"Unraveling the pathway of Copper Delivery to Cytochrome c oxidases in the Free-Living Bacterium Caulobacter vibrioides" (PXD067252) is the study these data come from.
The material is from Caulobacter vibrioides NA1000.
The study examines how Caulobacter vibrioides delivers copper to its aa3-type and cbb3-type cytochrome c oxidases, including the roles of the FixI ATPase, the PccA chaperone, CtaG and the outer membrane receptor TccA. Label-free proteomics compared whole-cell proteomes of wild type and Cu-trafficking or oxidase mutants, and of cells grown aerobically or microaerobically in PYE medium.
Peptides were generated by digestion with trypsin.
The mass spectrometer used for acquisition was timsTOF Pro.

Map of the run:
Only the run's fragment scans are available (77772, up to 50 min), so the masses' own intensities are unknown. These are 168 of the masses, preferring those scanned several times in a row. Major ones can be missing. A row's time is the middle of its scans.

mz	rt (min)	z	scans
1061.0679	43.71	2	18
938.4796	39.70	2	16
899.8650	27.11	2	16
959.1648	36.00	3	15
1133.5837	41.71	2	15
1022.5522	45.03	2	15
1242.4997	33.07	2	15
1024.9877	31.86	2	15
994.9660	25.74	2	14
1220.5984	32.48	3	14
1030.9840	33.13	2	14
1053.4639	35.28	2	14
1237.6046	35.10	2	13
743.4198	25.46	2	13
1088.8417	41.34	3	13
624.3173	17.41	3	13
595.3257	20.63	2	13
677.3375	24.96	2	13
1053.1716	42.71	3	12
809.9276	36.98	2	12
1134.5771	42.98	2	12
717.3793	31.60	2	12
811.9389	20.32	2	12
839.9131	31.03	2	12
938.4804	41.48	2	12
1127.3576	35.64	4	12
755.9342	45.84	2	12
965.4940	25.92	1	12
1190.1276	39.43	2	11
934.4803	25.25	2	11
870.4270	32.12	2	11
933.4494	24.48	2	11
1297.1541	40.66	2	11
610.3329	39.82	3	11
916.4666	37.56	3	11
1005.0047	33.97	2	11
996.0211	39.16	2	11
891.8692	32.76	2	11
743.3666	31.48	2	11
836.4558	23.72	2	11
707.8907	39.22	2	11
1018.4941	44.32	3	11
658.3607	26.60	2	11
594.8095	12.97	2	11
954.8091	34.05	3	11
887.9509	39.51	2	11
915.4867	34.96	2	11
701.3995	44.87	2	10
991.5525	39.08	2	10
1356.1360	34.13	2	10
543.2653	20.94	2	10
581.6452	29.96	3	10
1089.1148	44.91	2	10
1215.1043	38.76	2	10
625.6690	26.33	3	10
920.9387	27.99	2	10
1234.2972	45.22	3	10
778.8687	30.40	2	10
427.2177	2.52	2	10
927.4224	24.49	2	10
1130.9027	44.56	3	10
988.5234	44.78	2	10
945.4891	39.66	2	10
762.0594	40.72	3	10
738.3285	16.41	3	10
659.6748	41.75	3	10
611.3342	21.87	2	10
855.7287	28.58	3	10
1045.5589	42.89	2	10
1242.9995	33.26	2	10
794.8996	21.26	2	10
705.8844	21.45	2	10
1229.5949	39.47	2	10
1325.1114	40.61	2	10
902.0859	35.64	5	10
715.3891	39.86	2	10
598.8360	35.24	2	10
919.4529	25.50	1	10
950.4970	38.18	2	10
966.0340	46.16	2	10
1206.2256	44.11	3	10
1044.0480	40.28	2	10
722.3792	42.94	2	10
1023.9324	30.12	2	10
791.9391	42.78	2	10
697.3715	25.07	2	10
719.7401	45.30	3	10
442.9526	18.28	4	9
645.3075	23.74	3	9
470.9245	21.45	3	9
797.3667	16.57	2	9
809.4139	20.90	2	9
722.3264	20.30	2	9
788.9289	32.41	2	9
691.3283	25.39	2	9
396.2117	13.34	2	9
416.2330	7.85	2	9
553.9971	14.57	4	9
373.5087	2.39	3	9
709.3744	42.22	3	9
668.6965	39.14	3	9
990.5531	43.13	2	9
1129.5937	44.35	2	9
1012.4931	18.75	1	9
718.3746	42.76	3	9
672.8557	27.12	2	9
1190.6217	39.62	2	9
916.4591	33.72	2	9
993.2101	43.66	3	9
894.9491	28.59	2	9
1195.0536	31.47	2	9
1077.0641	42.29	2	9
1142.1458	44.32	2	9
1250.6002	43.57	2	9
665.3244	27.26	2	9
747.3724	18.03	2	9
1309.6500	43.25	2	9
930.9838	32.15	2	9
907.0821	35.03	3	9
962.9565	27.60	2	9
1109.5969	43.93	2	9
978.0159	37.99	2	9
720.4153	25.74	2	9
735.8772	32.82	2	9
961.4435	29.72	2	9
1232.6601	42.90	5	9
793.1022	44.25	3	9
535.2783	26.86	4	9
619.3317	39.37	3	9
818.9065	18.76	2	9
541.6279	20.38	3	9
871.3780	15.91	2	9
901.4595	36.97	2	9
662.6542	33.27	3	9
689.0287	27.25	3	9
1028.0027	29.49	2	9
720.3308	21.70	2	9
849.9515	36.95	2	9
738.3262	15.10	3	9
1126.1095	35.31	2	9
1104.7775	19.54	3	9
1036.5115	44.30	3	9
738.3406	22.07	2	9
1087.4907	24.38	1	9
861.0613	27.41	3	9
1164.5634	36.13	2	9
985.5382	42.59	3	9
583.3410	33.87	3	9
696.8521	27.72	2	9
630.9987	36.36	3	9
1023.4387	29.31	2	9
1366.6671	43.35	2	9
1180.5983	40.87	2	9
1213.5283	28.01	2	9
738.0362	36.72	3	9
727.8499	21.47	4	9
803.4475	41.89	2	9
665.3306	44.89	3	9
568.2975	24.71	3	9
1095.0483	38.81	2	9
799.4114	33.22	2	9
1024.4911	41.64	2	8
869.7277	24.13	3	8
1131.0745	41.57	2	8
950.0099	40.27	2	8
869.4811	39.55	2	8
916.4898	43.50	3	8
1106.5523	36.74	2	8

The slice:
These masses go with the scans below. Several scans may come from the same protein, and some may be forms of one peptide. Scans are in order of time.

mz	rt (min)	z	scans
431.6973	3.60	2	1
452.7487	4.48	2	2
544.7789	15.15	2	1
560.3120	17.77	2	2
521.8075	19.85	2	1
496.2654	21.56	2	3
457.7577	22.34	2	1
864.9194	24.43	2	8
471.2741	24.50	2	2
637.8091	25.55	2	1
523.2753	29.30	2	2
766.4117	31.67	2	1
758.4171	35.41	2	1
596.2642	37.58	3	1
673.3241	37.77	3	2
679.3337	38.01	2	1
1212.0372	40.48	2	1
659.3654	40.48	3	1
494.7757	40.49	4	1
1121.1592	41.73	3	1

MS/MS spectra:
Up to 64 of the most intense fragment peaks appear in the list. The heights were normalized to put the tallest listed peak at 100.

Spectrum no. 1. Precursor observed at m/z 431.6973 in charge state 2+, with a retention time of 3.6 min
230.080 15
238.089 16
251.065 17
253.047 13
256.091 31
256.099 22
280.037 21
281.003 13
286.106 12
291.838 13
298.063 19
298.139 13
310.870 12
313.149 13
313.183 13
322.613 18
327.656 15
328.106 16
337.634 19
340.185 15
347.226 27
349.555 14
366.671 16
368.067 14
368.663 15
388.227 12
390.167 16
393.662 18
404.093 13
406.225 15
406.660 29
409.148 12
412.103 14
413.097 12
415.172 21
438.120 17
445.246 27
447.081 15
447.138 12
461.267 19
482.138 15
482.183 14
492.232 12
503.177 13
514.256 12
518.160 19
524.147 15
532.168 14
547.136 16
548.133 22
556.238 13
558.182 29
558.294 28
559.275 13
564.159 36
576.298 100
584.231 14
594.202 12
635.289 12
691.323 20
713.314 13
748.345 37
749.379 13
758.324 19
Peak annotations: 347.226 is y3, 461.267 is y4, 576.298 is y5, 691.323 is y6, 748.345 is y7, 558.294 is y5-H2O, 559.275 is y5-NH3
Best match: NGDDNTVK
Posterior probability: 99%
Source protein: Aminopeptidase N (CCNA_03680, A0A0H3CCT8)

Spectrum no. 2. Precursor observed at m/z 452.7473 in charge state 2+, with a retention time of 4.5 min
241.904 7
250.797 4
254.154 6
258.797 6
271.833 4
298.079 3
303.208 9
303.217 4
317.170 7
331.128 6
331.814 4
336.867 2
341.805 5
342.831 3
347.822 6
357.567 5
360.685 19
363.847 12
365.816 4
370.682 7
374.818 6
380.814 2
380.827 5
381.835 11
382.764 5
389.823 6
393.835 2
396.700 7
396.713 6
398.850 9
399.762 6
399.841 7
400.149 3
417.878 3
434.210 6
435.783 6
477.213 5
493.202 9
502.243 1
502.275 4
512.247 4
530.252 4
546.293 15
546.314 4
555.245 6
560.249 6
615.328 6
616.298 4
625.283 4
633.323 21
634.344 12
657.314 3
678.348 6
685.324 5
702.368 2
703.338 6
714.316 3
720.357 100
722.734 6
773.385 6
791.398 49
Peak annotations: 303.217 is y2, 546.293 is y4, 633.323 is y5, 317.170 is y5++, 720.357 is y6, 360.685 is y6++, 791.398 is y7, 615.328 is y5-H2O, 616.298 is y5-NH3, 703.338 is y6-NH3, 773.385 is y7-H2O, 254.154 is b3-H2O
Best match: LASSNEKR
Posterior probability: 99%
Source protein: Oxalurate catabolism protein HpxZ (CCNA_02697, A0A0H3CB92)

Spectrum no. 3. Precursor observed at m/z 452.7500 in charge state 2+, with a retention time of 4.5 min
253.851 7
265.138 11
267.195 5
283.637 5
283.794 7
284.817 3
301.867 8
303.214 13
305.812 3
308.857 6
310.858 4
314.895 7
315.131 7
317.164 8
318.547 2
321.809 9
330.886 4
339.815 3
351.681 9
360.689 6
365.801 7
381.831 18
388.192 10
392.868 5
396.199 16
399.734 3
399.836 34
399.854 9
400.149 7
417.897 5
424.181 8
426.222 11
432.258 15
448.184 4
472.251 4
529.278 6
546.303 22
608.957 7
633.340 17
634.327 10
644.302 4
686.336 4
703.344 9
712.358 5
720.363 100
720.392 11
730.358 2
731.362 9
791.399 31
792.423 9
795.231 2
The same precursor as scan 2 and at about the same time. Recurring here: scan 2's y2, y4, y5++, y6, y6++ and y7.
Peak annotations: 303.214 is y2, 432.258 is y3, 546.303 is y4, 633.340 is y5, 317.164 is y5++, 720.363 is y6, 360.689 is y6++, 791.399 is y7, 396.199 is y7++, 529.278 is y4-NH3, 265.138 is y4-NH3++, 703.344 is y6-NH3, 351.681 is y6-H2O++, 712.358 is b7-H2O
Best match: LASSNEKR
Posterior probability: 90%
Source protein: Oxalurate catabolism protein HpxZ (CCNA_02697, A0A0H3CB92)

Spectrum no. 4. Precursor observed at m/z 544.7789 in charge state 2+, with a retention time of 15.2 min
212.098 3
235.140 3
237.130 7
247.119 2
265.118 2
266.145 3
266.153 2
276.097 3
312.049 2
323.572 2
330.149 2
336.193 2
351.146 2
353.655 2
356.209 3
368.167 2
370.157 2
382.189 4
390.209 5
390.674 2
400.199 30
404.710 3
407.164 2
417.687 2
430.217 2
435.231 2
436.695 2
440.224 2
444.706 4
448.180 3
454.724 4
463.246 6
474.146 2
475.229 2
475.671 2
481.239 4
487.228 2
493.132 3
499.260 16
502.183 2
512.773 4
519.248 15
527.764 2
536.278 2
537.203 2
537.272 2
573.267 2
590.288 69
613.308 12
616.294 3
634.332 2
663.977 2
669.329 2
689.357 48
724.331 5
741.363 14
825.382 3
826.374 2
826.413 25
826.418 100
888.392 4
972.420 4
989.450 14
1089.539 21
Peak annotations: 390.209 is y4, 519.248 is y5, 590.288 is y6, 689.357 is y7, 826.418 is y8, 463.246 is y9++, 400.199 is b3, 499.260 is b4, 573.267 is y6-NH3, 404.710 is y8-H2O++, 382.189 is b3-H2O, 235.140 is a2
Best match: YVHVAETGGR
Posterior probability: 99%
Source protein: GTP 3',8-cyclase (moaA, Q9AC48)

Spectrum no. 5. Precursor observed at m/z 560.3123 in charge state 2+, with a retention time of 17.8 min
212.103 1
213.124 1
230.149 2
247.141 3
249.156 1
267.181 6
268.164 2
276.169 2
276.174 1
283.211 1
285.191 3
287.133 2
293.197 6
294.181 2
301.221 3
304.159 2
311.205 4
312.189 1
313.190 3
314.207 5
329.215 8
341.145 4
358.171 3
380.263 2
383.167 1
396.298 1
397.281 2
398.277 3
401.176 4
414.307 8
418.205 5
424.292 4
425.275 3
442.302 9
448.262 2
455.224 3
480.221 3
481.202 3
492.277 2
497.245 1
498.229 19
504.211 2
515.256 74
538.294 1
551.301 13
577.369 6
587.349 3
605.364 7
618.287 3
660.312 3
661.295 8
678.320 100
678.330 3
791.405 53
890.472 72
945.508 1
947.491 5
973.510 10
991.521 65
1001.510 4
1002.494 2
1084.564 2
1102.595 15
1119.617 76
Peak annotations: 304.159 is y2, 418.205 is y3, 515.256 is y4, 678.320 is y5, 791.405 is y6, 890.472 is y7, 991.521 is y8, 230.149 is b2, 329.215 is b3, 442.302 is b4, 605.364 is b5, 945.508 is b8, 287.133 is y2-NH3, 401.176 is y3-NH3, 497.245 is y4-H2O, 498.229 is y4-NH3, 660.312 is y5-H2O, 661.295 is y5-NH3, 973.510 is y8-H2O, 213.124 is b2-NH3, 311.205 is b3-H2O, 312.189 is b3-NH3, 424.292 is b4-H2O, 425.275 is b4-NH3, 587.349 is b5-H2O, 294.181 is b5-H2O++, 301.221 is a3, 414.307 is a4, 577.369 is a5, 551.301 is precursor-H2O++, 1119.617 is precursor, 212.103 is internal-PN, 314.207 is internal-TVI, 341.145 is internal-PNE, 504.211 is internal-YPNE
Best match: KTVIYPNER
Posterior probability: 99%
Source protein: NADH-quinone oxidoreductase subunit I (nuoI, Q9A6Y4)

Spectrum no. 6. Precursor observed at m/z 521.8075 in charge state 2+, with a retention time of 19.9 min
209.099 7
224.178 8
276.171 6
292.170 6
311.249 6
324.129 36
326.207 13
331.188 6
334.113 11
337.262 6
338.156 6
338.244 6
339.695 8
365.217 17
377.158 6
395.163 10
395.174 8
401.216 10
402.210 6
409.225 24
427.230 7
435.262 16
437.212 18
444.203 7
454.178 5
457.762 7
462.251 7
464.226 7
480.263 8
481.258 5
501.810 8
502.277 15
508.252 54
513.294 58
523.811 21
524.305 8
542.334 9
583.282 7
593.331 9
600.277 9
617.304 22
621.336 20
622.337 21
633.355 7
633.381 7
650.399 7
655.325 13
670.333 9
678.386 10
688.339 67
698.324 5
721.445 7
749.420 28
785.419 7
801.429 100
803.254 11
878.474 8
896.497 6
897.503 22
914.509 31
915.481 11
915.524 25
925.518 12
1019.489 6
Peak annotations: 365.217 is y3, 502.277 is y4, 617.304 is y5, 688.339 is y6, 801.429 is y7, 401.216 is y7++, 914.509 is y8, 457.762 is y8++, 678.386 is b6, 339.695 is b6++, 749.420 is b7, 896.497 is b8, 276.171 is y2-H2O, 600.277 is y5-NH3, 670.333 is y6-H2O, 224.178 is b2-H2O, 337.262 is b3-H2O, 338.244 is b3-NH3, 524.305 is b5-NH3, 331.188 is b6-NH3++, 878.474 is b8-H2O, 650.399 is a6, 513.294 is precursor-NH3++, 324.129 is internal-ADH, 437.212 is internal-IADH
Best match: KLIADHAFK
Posterior probability: 99%
Source protein: Aminopeptidase N (CCNA_03680, A0A0H3CCT8)

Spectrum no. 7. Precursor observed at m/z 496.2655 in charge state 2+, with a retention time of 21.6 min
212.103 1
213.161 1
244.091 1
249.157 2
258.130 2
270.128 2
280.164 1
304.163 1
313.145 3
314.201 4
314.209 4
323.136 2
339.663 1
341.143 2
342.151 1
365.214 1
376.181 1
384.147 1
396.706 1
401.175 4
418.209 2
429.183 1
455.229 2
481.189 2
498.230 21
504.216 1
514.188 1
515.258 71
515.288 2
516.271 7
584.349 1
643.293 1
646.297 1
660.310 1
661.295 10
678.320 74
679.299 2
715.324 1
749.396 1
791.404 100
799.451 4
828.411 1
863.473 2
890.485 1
Compared with scan 5, this peptide measures about 128.09 Da lighter. Shared peaks include that scan's y2, y3, y4, y5, y6 and y7. Moved by the same mass: scan 5's b4 to 314.209 (b3 here).
Peak annotations: 304.163 is y2, 418.209 is y3, 515.258 is y4, 258.130 is y4++, 678.320 is y5, 339.663 is y5++, 791.404 is y6, 890.485 is y7, 314.209 is b3, 401.175 is y3-NH3, 498.230 is y4-NH3, 660.310 is y5-H2O, 661.295 is y5-NH3, 212.103 is internal-PN, 213.161 is internal-VI, 244.091 is internal-NE
Best match: TVIYPNER
Posterior probability: 99%
Source protein: NADH-quinone oxidoreductase subunit I (nuoI, Q9A6Y4)

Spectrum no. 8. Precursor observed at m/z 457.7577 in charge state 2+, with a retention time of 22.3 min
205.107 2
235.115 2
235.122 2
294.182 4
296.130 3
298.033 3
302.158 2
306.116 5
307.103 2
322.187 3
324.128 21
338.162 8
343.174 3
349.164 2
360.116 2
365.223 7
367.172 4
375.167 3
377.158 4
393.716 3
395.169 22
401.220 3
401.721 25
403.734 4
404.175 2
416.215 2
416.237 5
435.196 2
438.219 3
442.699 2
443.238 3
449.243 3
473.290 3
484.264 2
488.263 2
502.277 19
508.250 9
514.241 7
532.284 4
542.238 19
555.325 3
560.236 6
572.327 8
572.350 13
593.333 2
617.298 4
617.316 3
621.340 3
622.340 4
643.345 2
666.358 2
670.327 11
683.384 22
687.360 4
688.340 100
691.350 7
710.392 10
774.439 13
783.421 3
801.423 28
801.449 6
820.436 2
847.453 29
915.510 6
Against scan 6, this peptide measures about 128.10 Da lighter. Recurring here: that scan's y3, y4, y5, y6, y7 and y7++.
Peak annotations: 294.182 is y2, 365.223 is y3, 502.277 is y4, 617.298 is y5, 688.340 is y6, 801.423 is y7, 401.220 is y7++, 621.340 is b6, 484.264 is y4-H2O, 670.327 is y6-H2O, 783.421 is y7-H2O, 532.284 is b5-H2O, 449.243 is precursor-NH3++, 324.128 is internal-ADH, 395.169 is internal-ADHA
Best match: LIADHAFK
Posterior probability: 99%
Source protein: Aminopeptidase N (CCNA_03680, A0A0H3CCT8)

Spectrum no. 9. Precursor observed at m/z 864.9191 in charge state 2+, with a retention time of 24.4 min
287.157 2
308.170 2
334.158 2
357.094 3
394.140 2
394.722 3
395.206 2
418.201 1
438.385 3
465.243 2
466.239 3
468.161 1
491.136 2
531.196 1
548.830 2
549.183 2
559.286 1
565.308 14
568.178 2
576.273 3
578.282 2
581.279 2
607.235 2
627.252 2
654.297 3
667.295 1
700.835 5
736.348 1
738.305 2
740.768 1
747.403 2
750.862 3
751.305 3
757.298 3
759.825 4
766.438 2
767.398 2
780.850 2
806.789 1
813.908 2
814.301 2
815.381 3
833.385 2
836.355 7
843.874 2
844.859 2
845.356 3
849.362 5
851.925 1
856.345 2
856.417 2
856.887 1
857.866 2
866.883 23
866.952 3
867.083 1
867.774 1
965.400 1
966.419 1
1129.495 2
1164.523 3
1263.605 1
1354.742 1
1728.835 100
Peak annotations: 418.201 is y3, 576.273 is y5, 833.385 is y7, 1164.523 is y10, 1263.605 is y11, 700.835 is y12++, 736.348 is y13++, 815.381 is y15++, 466.239 is b5, 565.308 is b6, 747.403 is b8-H2O, 856.417 is precursor-NH3++, 1728.835 is precursor
Best match: VASAHVSLMQESADQR
Posterior probability: 90%
Source protein: Oxalurate catabolism protein HpxZ (CCNA_02697, A0A0H3CB92)

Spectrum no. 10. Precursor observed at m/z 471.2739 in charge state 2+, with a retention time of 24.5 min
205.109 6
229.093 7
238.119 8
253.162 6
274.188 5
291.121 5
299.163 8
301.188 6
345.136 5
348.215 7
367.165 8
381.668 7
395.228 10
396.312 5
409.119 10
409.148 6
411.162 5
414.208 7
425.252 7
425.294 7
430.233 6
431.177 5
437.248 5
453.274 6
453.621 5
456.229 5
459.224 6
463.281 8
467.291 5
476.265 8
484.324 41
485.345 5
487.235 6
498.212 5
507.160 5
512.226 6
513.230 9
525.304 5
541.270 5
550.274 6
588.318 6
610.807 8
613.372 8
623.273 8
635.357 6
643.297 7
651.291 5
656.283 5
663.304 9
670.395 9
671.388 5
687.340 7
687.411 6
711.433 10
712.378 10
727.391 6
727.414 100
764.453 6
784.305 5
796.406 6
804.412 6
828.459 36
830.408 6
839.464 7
Peak annotations: 274.188 is y2, 484.324 is y4, 613.372 is y5, 670.395 is y6, 727.414 is y7, 828.459 is y8, 467.291 is y4-NH3
Best match: LTGGEPLVR
Posterior probability: 99%
Source protein: GTP 3',8-cyclase (moaA, Q9AC48)

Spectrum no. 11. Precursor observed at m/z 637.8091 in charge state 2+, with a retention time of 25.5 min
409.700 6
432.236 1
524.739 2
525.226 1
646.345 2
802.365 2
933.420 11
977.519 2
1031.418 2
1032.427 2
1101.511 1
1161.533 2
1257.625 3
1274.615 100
Peak annotations: 646.345 is y4, 409.700 is y6++, 933.420 is y7, 1161.533 is y9, 1031.418 is y8-NH3, 1274.615 is precursor, 1032.427 is y8-NH3 isotope
Best match: LLDN[+0.9840]GDRWER
Posterior probability: 90%
Source protein: NADH-quinone oxidoreductase subunit I (nuoI, Q9A6Y4)

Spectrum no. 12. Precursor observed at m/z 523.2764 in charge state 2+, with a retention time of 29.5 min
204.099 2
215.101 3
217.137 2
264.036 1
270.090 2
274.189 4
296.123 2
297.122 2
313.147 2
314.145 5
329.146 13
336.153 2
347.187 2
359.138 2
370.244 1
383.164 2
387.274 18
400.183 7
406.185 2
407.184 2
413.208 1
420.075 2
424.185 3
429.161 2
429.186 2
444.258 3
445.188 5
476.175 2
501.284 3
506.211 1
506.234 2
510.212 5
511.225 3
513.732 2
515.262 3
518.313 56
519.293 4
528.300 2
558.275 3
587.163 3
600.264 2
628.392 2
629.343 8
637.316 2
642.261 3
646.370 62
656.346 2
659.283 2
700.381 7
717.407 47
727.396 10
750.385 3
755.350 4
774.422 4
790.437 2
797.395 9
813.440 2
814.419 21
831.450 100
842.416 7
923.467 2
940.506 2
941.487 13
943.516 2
Peak annotations: 274.189 is y2, 387.274 is y3, 518.313 is y4, 646.370 is y5, 717.407 is y6, 831.450 is y7, 215.101 is b2, 329.146 is b3, 400.183 is b4, 659.283 is b6, 370.244 is y3-NH3, 501.284 is y4-NH3, 629.343 is y5-NH3, 700.381 is y6-NH3, 814.419 is y7-NH3, 642.261 is b6-NH3, 314.145 is internal-NAQ, 445.188 is internal-NAQM
Best match: DVNAQMIVR
Posterior probability: 99%
Source protein: Phosphopantetheine adenylyltransferase (coaD, B8GVE7)

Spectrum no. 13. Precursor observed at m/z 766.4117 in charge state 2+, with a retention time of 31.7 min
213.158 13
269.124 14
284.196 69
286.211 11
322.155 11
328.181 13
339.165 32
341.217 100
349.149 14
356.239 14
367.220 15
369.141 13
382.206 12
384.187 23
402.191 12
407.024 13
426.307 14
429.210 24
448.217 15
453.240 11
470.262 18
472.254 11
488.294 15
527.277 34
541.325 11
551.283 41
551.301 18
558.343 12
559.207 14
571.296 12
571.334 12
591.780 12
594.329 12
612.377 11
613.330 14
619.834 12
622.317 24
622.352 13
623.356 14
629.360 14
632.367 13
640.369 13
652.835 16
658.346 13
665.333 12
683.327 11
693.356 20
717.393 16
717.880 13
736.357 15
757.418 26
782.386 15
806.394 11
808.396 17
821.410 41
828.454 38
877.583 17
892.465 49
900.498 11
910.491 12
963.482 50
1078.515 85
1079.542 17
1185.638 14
Peak annotations: 551.283 is y5, 622.317 is y6, 693.356 is y7, 821.410 is y8, 892.465 is y9, 963.482 is y10, 1078.515 is y11, 213.158 is b2, 284.196 is b3, 341.217 is b4, 640.369 is b7, 910.491 is b10, 629.360 is y7-CH4SO, 828.454 is y9-CH4SO, 622.352 is b7-H2O, 757.418 is precursor-H2O++
Best match: VIAGIDAAQAAGM[+15.9949]TVK
Posterior probability: 99%
Source protein: GTP 3',8-cyclase (moaA, Q9AC48)

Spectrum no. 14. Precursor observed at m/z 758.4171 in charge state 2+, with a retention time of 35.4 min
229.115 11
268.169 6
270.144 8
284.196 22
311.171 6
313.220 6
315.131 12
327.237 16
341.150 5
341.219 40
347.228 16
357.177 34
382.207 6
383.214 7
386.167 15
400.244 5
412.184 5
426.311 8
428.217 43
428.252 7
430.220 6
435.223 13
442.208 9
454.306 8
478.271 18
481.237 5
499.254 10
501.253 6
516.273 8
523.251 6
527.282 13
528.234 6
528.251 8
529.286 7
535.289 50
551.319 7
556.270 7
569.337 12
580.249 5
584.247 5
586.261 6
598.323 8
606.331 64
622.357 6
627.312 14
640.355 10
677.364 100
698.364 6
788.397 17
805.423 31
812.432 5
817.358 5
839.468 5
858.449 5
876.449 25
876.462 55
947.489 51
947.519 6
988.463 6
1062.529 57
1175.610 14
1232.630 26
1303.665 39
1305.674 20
Against scan 13, this peptide measures about 15.99 Da lighter. Recurring here: scan 13's b3, b4 and b7. Moved by the same mass: scan 13's y5 to 535.289, y6 to 606.331, y7 to 677.364, y8 to 805.423, y9 to 876.462.
Peak annotations: 347.228 is y3, 478.271 is y4, 535.289 is y5, 606.331 is y6, 677.364 is y7, 805.423 is y8, 876.462 is y9, 947.489 is y10, 1062.529 is y11, 1175.610 is y12, 1232.630 is y13, 1303.665 is y14, 284.196 is b3, 341.219 is b4, 454.306 is b5, 569.337 is b6, 640.355 is b7, 839.468 is b9, 788.397 is y8-NH3, 858.449 is y9-H2O, 430.220 is y9-NH3++, 523.251 is y11-NH3++, 551.319 is b6-H2O, 622.357 is b7-H2O, 426.311 is a5, 357.177 is internal-AGID, 386.167 is internal-DAAQ
Best match: VIAGIDAAQAAGMTVK
Posterior probability: 99%
Source protein: GTP 3',8-cyclase (moaA, Q9AC48)

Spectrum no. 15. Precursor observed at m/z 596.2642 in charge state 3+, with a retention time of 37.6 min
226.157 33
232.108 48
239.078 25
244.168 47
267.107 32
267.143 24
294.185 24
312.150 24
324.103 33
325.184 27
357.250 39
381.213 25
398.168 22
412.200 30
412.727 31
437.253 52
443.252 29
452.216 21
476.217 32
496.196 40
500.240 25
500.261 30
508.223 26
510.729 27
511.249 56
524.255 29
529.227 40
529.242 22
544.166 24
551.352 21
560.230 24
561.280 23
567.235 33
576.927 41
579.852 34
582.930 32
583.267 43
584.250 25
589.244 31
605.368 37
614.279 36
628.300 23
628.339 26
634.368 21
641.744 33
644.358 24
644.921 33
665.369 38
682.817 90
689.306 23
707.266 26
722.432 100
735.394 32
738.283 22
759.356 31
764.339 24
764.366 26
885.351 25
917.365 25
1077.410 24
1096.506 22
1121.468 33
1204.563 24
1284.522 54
Peak annotations: 244.168 is y2, 357.250 is y3, 605.368 is y5, 1204.563 is y10, 682.817 is y11++, 764.339 is y12++, 226.157 is y2-H2O, 294.185 is y5-H2O++, 232.108 is a2
Best match: C[+57.0215]VYC[+57.0215]MAEHMTFLPK
Posterior probability: 90%
Source protein: GTP 3',8-cyclase (moaA, Q9AC48)

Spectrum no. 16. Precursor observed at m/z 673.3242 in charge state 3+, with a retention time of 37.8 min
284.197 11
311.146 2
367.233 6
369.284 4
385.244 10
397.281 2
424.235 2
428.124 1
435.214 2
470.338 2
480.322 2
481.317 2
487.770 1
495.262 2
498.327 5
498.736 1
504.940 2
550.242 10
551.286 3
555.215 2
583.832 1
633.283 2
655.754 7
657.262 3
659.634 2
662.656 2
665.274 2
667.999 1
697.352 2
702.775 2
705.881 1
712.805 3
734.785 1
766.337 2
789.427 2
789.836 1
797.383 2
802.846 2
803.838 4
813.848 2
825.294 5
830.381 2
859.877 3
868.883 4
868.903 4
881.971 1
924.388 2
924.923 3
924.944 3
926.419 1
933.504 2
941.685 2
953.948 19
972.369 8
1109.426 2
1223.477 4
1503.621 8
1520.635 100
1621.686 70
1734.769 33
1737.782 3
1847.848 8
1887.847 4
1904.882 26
Peak annotations: 550.242 is y4, 665.274 is y5, 825.294 is y6, 972.369 is y7, 1109.426 is y8, 555.215 is y8++, 1223.477 is y9, 655.754 is y10++, 1520.635 is y12, 1621.686 is y13, 1734.769 is y14, 1847.848 is y15, 1904.882 is y16, 284.197 is b3, 397.281 is b4, 498.327 is b5, 1503.621 is y12-NH3, 802.846 is y13-NH3++, 1887.847 is y16-NH3, 480.322 is b5-H2O, 369.284 is a4, 385.244 is internal-GLIT
Best match: LGLITPLSNHFC[+57.0215]DTC[+57.0215]NR
Posterior probability: 99%
Source protein: GTP 3',8-cyclase (moaA, Q9AC48)

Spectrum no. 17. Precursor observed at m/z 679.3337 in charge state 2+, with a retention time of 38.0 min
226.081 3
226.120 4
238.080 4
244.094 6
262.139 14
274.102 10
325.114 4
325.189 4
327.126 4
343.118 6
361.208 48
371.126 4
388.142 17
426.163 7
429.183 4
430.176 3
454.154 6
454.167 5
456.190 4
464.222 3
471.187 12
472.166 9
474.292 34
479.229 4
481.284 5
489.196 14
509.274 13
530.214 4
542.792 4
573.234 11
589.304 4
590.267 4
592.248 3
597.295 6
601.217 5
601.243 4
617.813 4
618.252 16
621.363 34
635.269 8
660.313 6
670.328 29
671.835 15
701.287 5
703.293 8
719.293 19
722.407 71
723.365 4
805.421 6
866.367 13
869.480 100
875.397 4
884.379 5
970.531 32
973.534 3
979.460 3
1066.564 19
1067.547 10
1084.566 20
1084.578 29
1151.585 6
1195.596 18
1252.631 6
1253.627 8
Peak annotations: 262.139 is y2, 361.208 is y3, 474.292 is y4, 621.363 is y5, 722.407 is y6, 869.480 is y7, 970.531 is y8, 1084.566 is y9, 542.792 is y9++, 274.102 is b3, 388.142 is b4, 489.196 is b5, 884.379 is b8, 1066.564 is y9-H2O, 1067.547 is y9-NH3, 1195.596 is y10-H2O, 1252.631 is y11-H2O, 1253.627 is y11-NH3, 371.126 is b4-NH3, 471.187 is b5-H2O, 472.166 is b5-NH3, 618.252 is b6-H2O, 719.293 is b7-H2O, 866.367 is b8-H2O, 979.460 is b9-H2O, 670.328 is precursor-H2O++, 226.081 is internal-EN-H2O, 244.094 is internal-EN, 509.274 is internal-FTFI
Best match: SGENTFTFIVDK
Posterior probability: 99%
Source protein: Aminopeptidase N (CCNA_03680, A0A0H3CCT8)

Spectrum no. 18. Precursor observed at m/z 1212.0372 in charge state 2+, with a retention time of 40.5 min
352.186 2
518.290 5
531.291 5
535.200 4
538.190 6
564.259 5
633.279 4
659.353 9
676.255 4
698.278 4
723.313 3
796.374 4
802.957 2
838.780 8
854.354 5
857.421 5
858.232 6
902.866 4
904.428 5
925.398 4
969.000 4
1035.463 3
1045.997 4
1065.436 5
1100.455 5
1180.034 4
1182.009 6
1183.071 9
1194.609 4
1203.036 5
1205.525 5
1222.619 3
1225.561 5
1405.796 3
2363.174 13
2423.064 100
Peak annotations: 531.291 is y4, 659.353 is y5, 904.428 is y7, 633.279 is b6, 925.398 is b8, 1205.525 is y10-H2O, 1180.034 is precursor-CH4SO++, 1203.036 is precursor-H2O++, 2423.064 is precursor
Best match: AVADFEYEFQM[+15.9949]TAMNQQLDR
Posterior probability: 85%
Runners-up: none of these 15%
Source protein: Phosphopantetheine adenylyltransferase (coaD, B8GVE7)

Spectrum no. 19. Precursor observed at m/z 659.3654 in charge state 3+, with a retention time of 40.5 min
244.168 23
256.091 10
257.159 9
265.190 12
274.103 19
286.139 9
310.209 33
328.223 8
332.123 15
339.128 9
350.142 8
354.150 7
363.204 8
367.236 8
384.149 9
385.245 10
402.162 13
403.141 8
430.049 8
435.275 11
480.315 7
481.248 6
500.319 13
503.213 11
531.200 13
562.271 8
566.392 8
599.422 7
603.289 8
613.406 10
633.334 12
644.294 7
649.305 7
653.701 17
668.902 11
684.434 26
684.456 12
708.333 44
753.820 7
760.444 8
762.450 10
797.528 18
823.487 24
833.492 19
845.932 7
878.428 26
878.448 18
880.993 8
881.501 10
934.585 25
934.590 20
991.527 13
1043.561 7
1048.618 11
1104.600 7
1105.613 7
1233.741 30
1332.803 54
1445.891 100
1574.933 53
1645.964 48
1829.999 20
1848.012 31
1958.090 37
Peak annotations: 244.168 is y2, 500.319 is y5, 613.406 is y6, 684.434 is y7, 797.528 is y8, 934.585 is y9, 1233.741 is y12, 1332.803 is y13, 1445.891 is y14, 1574.933 is y15, 1645.964 is y16, 823.487 is y16++, 880.993 is y17++, 1848.012 is y18, 402.162 is b5, 531.200 is b6, 644.294 is b7, 1829.999 is b19, 384.149 is b5-H2O, 503.213 is a6, 653.701 is precursor-NH3+++, 256.091 is internal-ASD-H2O, 274.103 is internal-ASD, 286.139 is internal-VDA, 435.275 is internal-AIHL, 881.501 is y17++ isotope
Best match: GASDAELVDAIHLAIGAKPK
Posterior probability: 99%
Source protein: GTP 3',8-cyclase (moaA, Q9AC48)

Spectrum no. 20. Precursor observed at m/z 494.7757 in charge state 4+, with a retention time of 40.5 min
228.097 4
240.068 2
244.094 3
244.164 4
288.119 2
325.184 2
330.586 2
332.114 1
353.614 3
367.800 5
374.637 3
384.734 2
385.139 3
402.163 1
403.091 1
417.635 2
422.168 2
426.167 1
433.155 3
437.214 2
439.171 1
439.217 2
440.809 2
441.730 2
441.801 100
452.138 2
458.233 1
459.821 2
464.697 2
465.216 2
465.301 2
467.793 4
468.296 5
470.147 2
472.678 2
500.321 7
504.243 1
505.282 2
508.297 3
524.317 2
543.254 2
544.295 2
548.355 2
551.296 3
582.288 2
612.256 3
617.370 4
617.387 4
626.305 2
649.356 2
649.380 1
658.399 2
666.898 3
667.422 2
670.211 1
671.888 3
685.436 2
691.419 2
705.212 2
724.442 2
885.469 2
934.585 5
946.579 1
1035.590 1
Same neutral mass as scan 19, at another charge and at about the same time. The peaks in common include scan 19's b5, y2, y5 and y9.
Peak annotations: 244.164 is y2, 500.321 is y5, 934.585 is y9, 467.793 is y9++, 617.370 is y12++, 666.898 is y13++, 402.163 is b5, 667.422 is y7-NH3, 658.399 is y13-NH3++
Best match: GASDAELVDAIHLAIGAKPK
Posterior probability: 90%
Source protein: GTP 3',8-cyclase (moaA, Q9AC48)

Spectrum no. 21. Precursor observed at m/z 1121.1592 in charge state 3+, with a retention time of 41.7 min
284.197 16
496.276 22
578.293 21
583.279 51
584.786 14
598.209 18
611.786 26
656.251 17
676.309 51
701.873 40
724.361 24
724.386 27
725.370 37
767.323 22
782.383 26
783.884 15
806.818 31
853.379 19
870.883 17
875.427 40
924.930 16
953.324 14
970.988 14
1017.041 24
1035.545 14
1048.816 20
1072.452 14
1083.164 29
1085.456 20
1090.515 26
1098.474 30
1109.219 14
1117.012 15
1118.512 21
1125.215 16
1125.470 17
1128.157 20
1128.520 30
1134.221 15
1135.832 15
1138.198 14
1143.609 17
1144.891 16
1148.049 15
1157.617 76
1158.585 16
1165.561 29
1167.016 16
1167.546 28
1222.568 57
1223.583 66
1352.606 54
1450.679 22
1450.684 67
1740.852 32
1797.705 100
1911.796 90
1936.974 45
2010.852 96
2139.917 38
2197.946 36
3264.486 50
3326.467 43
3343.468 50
Peak annotations: 724.361 is y6, 1165.561 is y10, 583.279 is y10++, 1222.568 is y11, 611.786 is y11++, 676.309 is y12++, 1450.679 is y13, 782.383 is y14++, 875.427 is y16++, 767.323 is b6, 1797.705 is b15, 284.197 is internal-AIV, 496.276 is internal-PVDAI, 725.370 is y6 isotope
Best match: C[+57.0215]IYC[+57.0215]GLC[+57.0215]QEAC[+57.0215]PVDAIVEGPNTEFATETR isolated at M+1
Posterior probability: 85%
Runners-up: none of these 15%
Source protein: NADH-quinone oxidoreductase subunit I (nuoI, Q9A6Y4)

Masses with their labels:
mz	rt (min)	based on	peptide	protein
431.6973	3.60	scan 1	NGDDNTVK	Aminopeptidase N (A0A0H3CCT8)
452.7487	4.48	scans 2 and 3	LASSNEKR	Oxalurate catabolism protein HpxZ (A0A0H3CB92)
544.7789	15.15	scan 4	YVHVAETGGR	moaA
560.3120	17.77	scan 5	KTVIYPNER	nuoI
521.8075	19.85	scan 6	KLIADHAFK	Aminopeptidase N (A0A0H3CCT8)
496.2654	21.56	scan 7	TVIYPNER	nuoI
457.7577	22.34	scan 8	LIADHAFK	Aminopeptidase N (A0A0H3CCT8)
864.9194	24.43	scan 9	VASAHVSLMQESADQR	Oxalurate catabolism protein HpxZ (A0A0H3CB92)
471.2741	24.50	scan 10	LTGGEPLVR	moaA
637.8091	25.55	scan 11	LLDN[+0.9840]GDRWER	nuoI
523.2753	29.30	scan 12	DVNAQMIVR	coaD
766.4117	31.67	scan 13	VIAGIDAAQAAGM[+15.9949]TVK	moaA
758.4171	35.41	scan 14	VIAGIDAAQAAGMTVK	moaA
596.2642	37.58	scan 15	C[+57.0215]VYC[+57.0215]MAEHMTFLPK	moaA
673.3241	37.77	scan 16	LGLITPLSNHFC[+57.0215]DTC[+57.0215]NR	moaA
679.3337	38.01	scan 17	SGENTFTFIVDK	Aminopeptidase N (A0A0H3CCT8)
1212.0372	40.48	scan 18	AVADFEYEFQM[+15.9949]TAMNQQLDR	coaD
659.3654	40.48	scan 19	GASDAELVDAIHLAIGAKPK	moaA
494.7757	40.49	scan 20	GASDAELVDAIHLAIGAKPK	moaA
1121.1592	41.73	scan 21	C[+57.0215]IYC[+57.0215]GLC[+57.0215]QEAC[+57.0215]PVDAIVEGPNTEFATETR isolated at M+1	nuoI

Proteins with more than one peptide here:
- Scans 1, 6, 8 and 17: 4 peptides of Aminopeptidase N (CCNA_03680, A0A0H3CCT8). These scans cover residues 1039-1047, 1157-1168 and 1185-1192 of its 1195 residues.
- Scans 2, 3 and 9: 2 peptides of Oxalurate catabolism protein HpxZ (CCNA_02697, A0A0H3CB92). These scans cover residues 115-138 of its 138 residues.
- Scans 4, 10, 13, 14, 15, 16, 19 and 20: 6 peptides of GTP 3',8-cyclase (moaA, Q9AC48). These scans cover residues 46-59, 85-93, 163-178, 254-280 and 308-327 of its 349 residues.
- Scans 5, 7, 11 and 21: 4 peptides of NADH-quinone oxidoreductase subunit I (nuoI, Q9A6Y4). These scans cover residues 33-41, 103-131 and 141-150 of its 163 residues.
- Scans 12 and 18: 2 peptides of Phosphopantetheine adenylyltransferase (coaD, B8GVE7). These scans cover residues 82-90 and 94-113 of its 163 residues.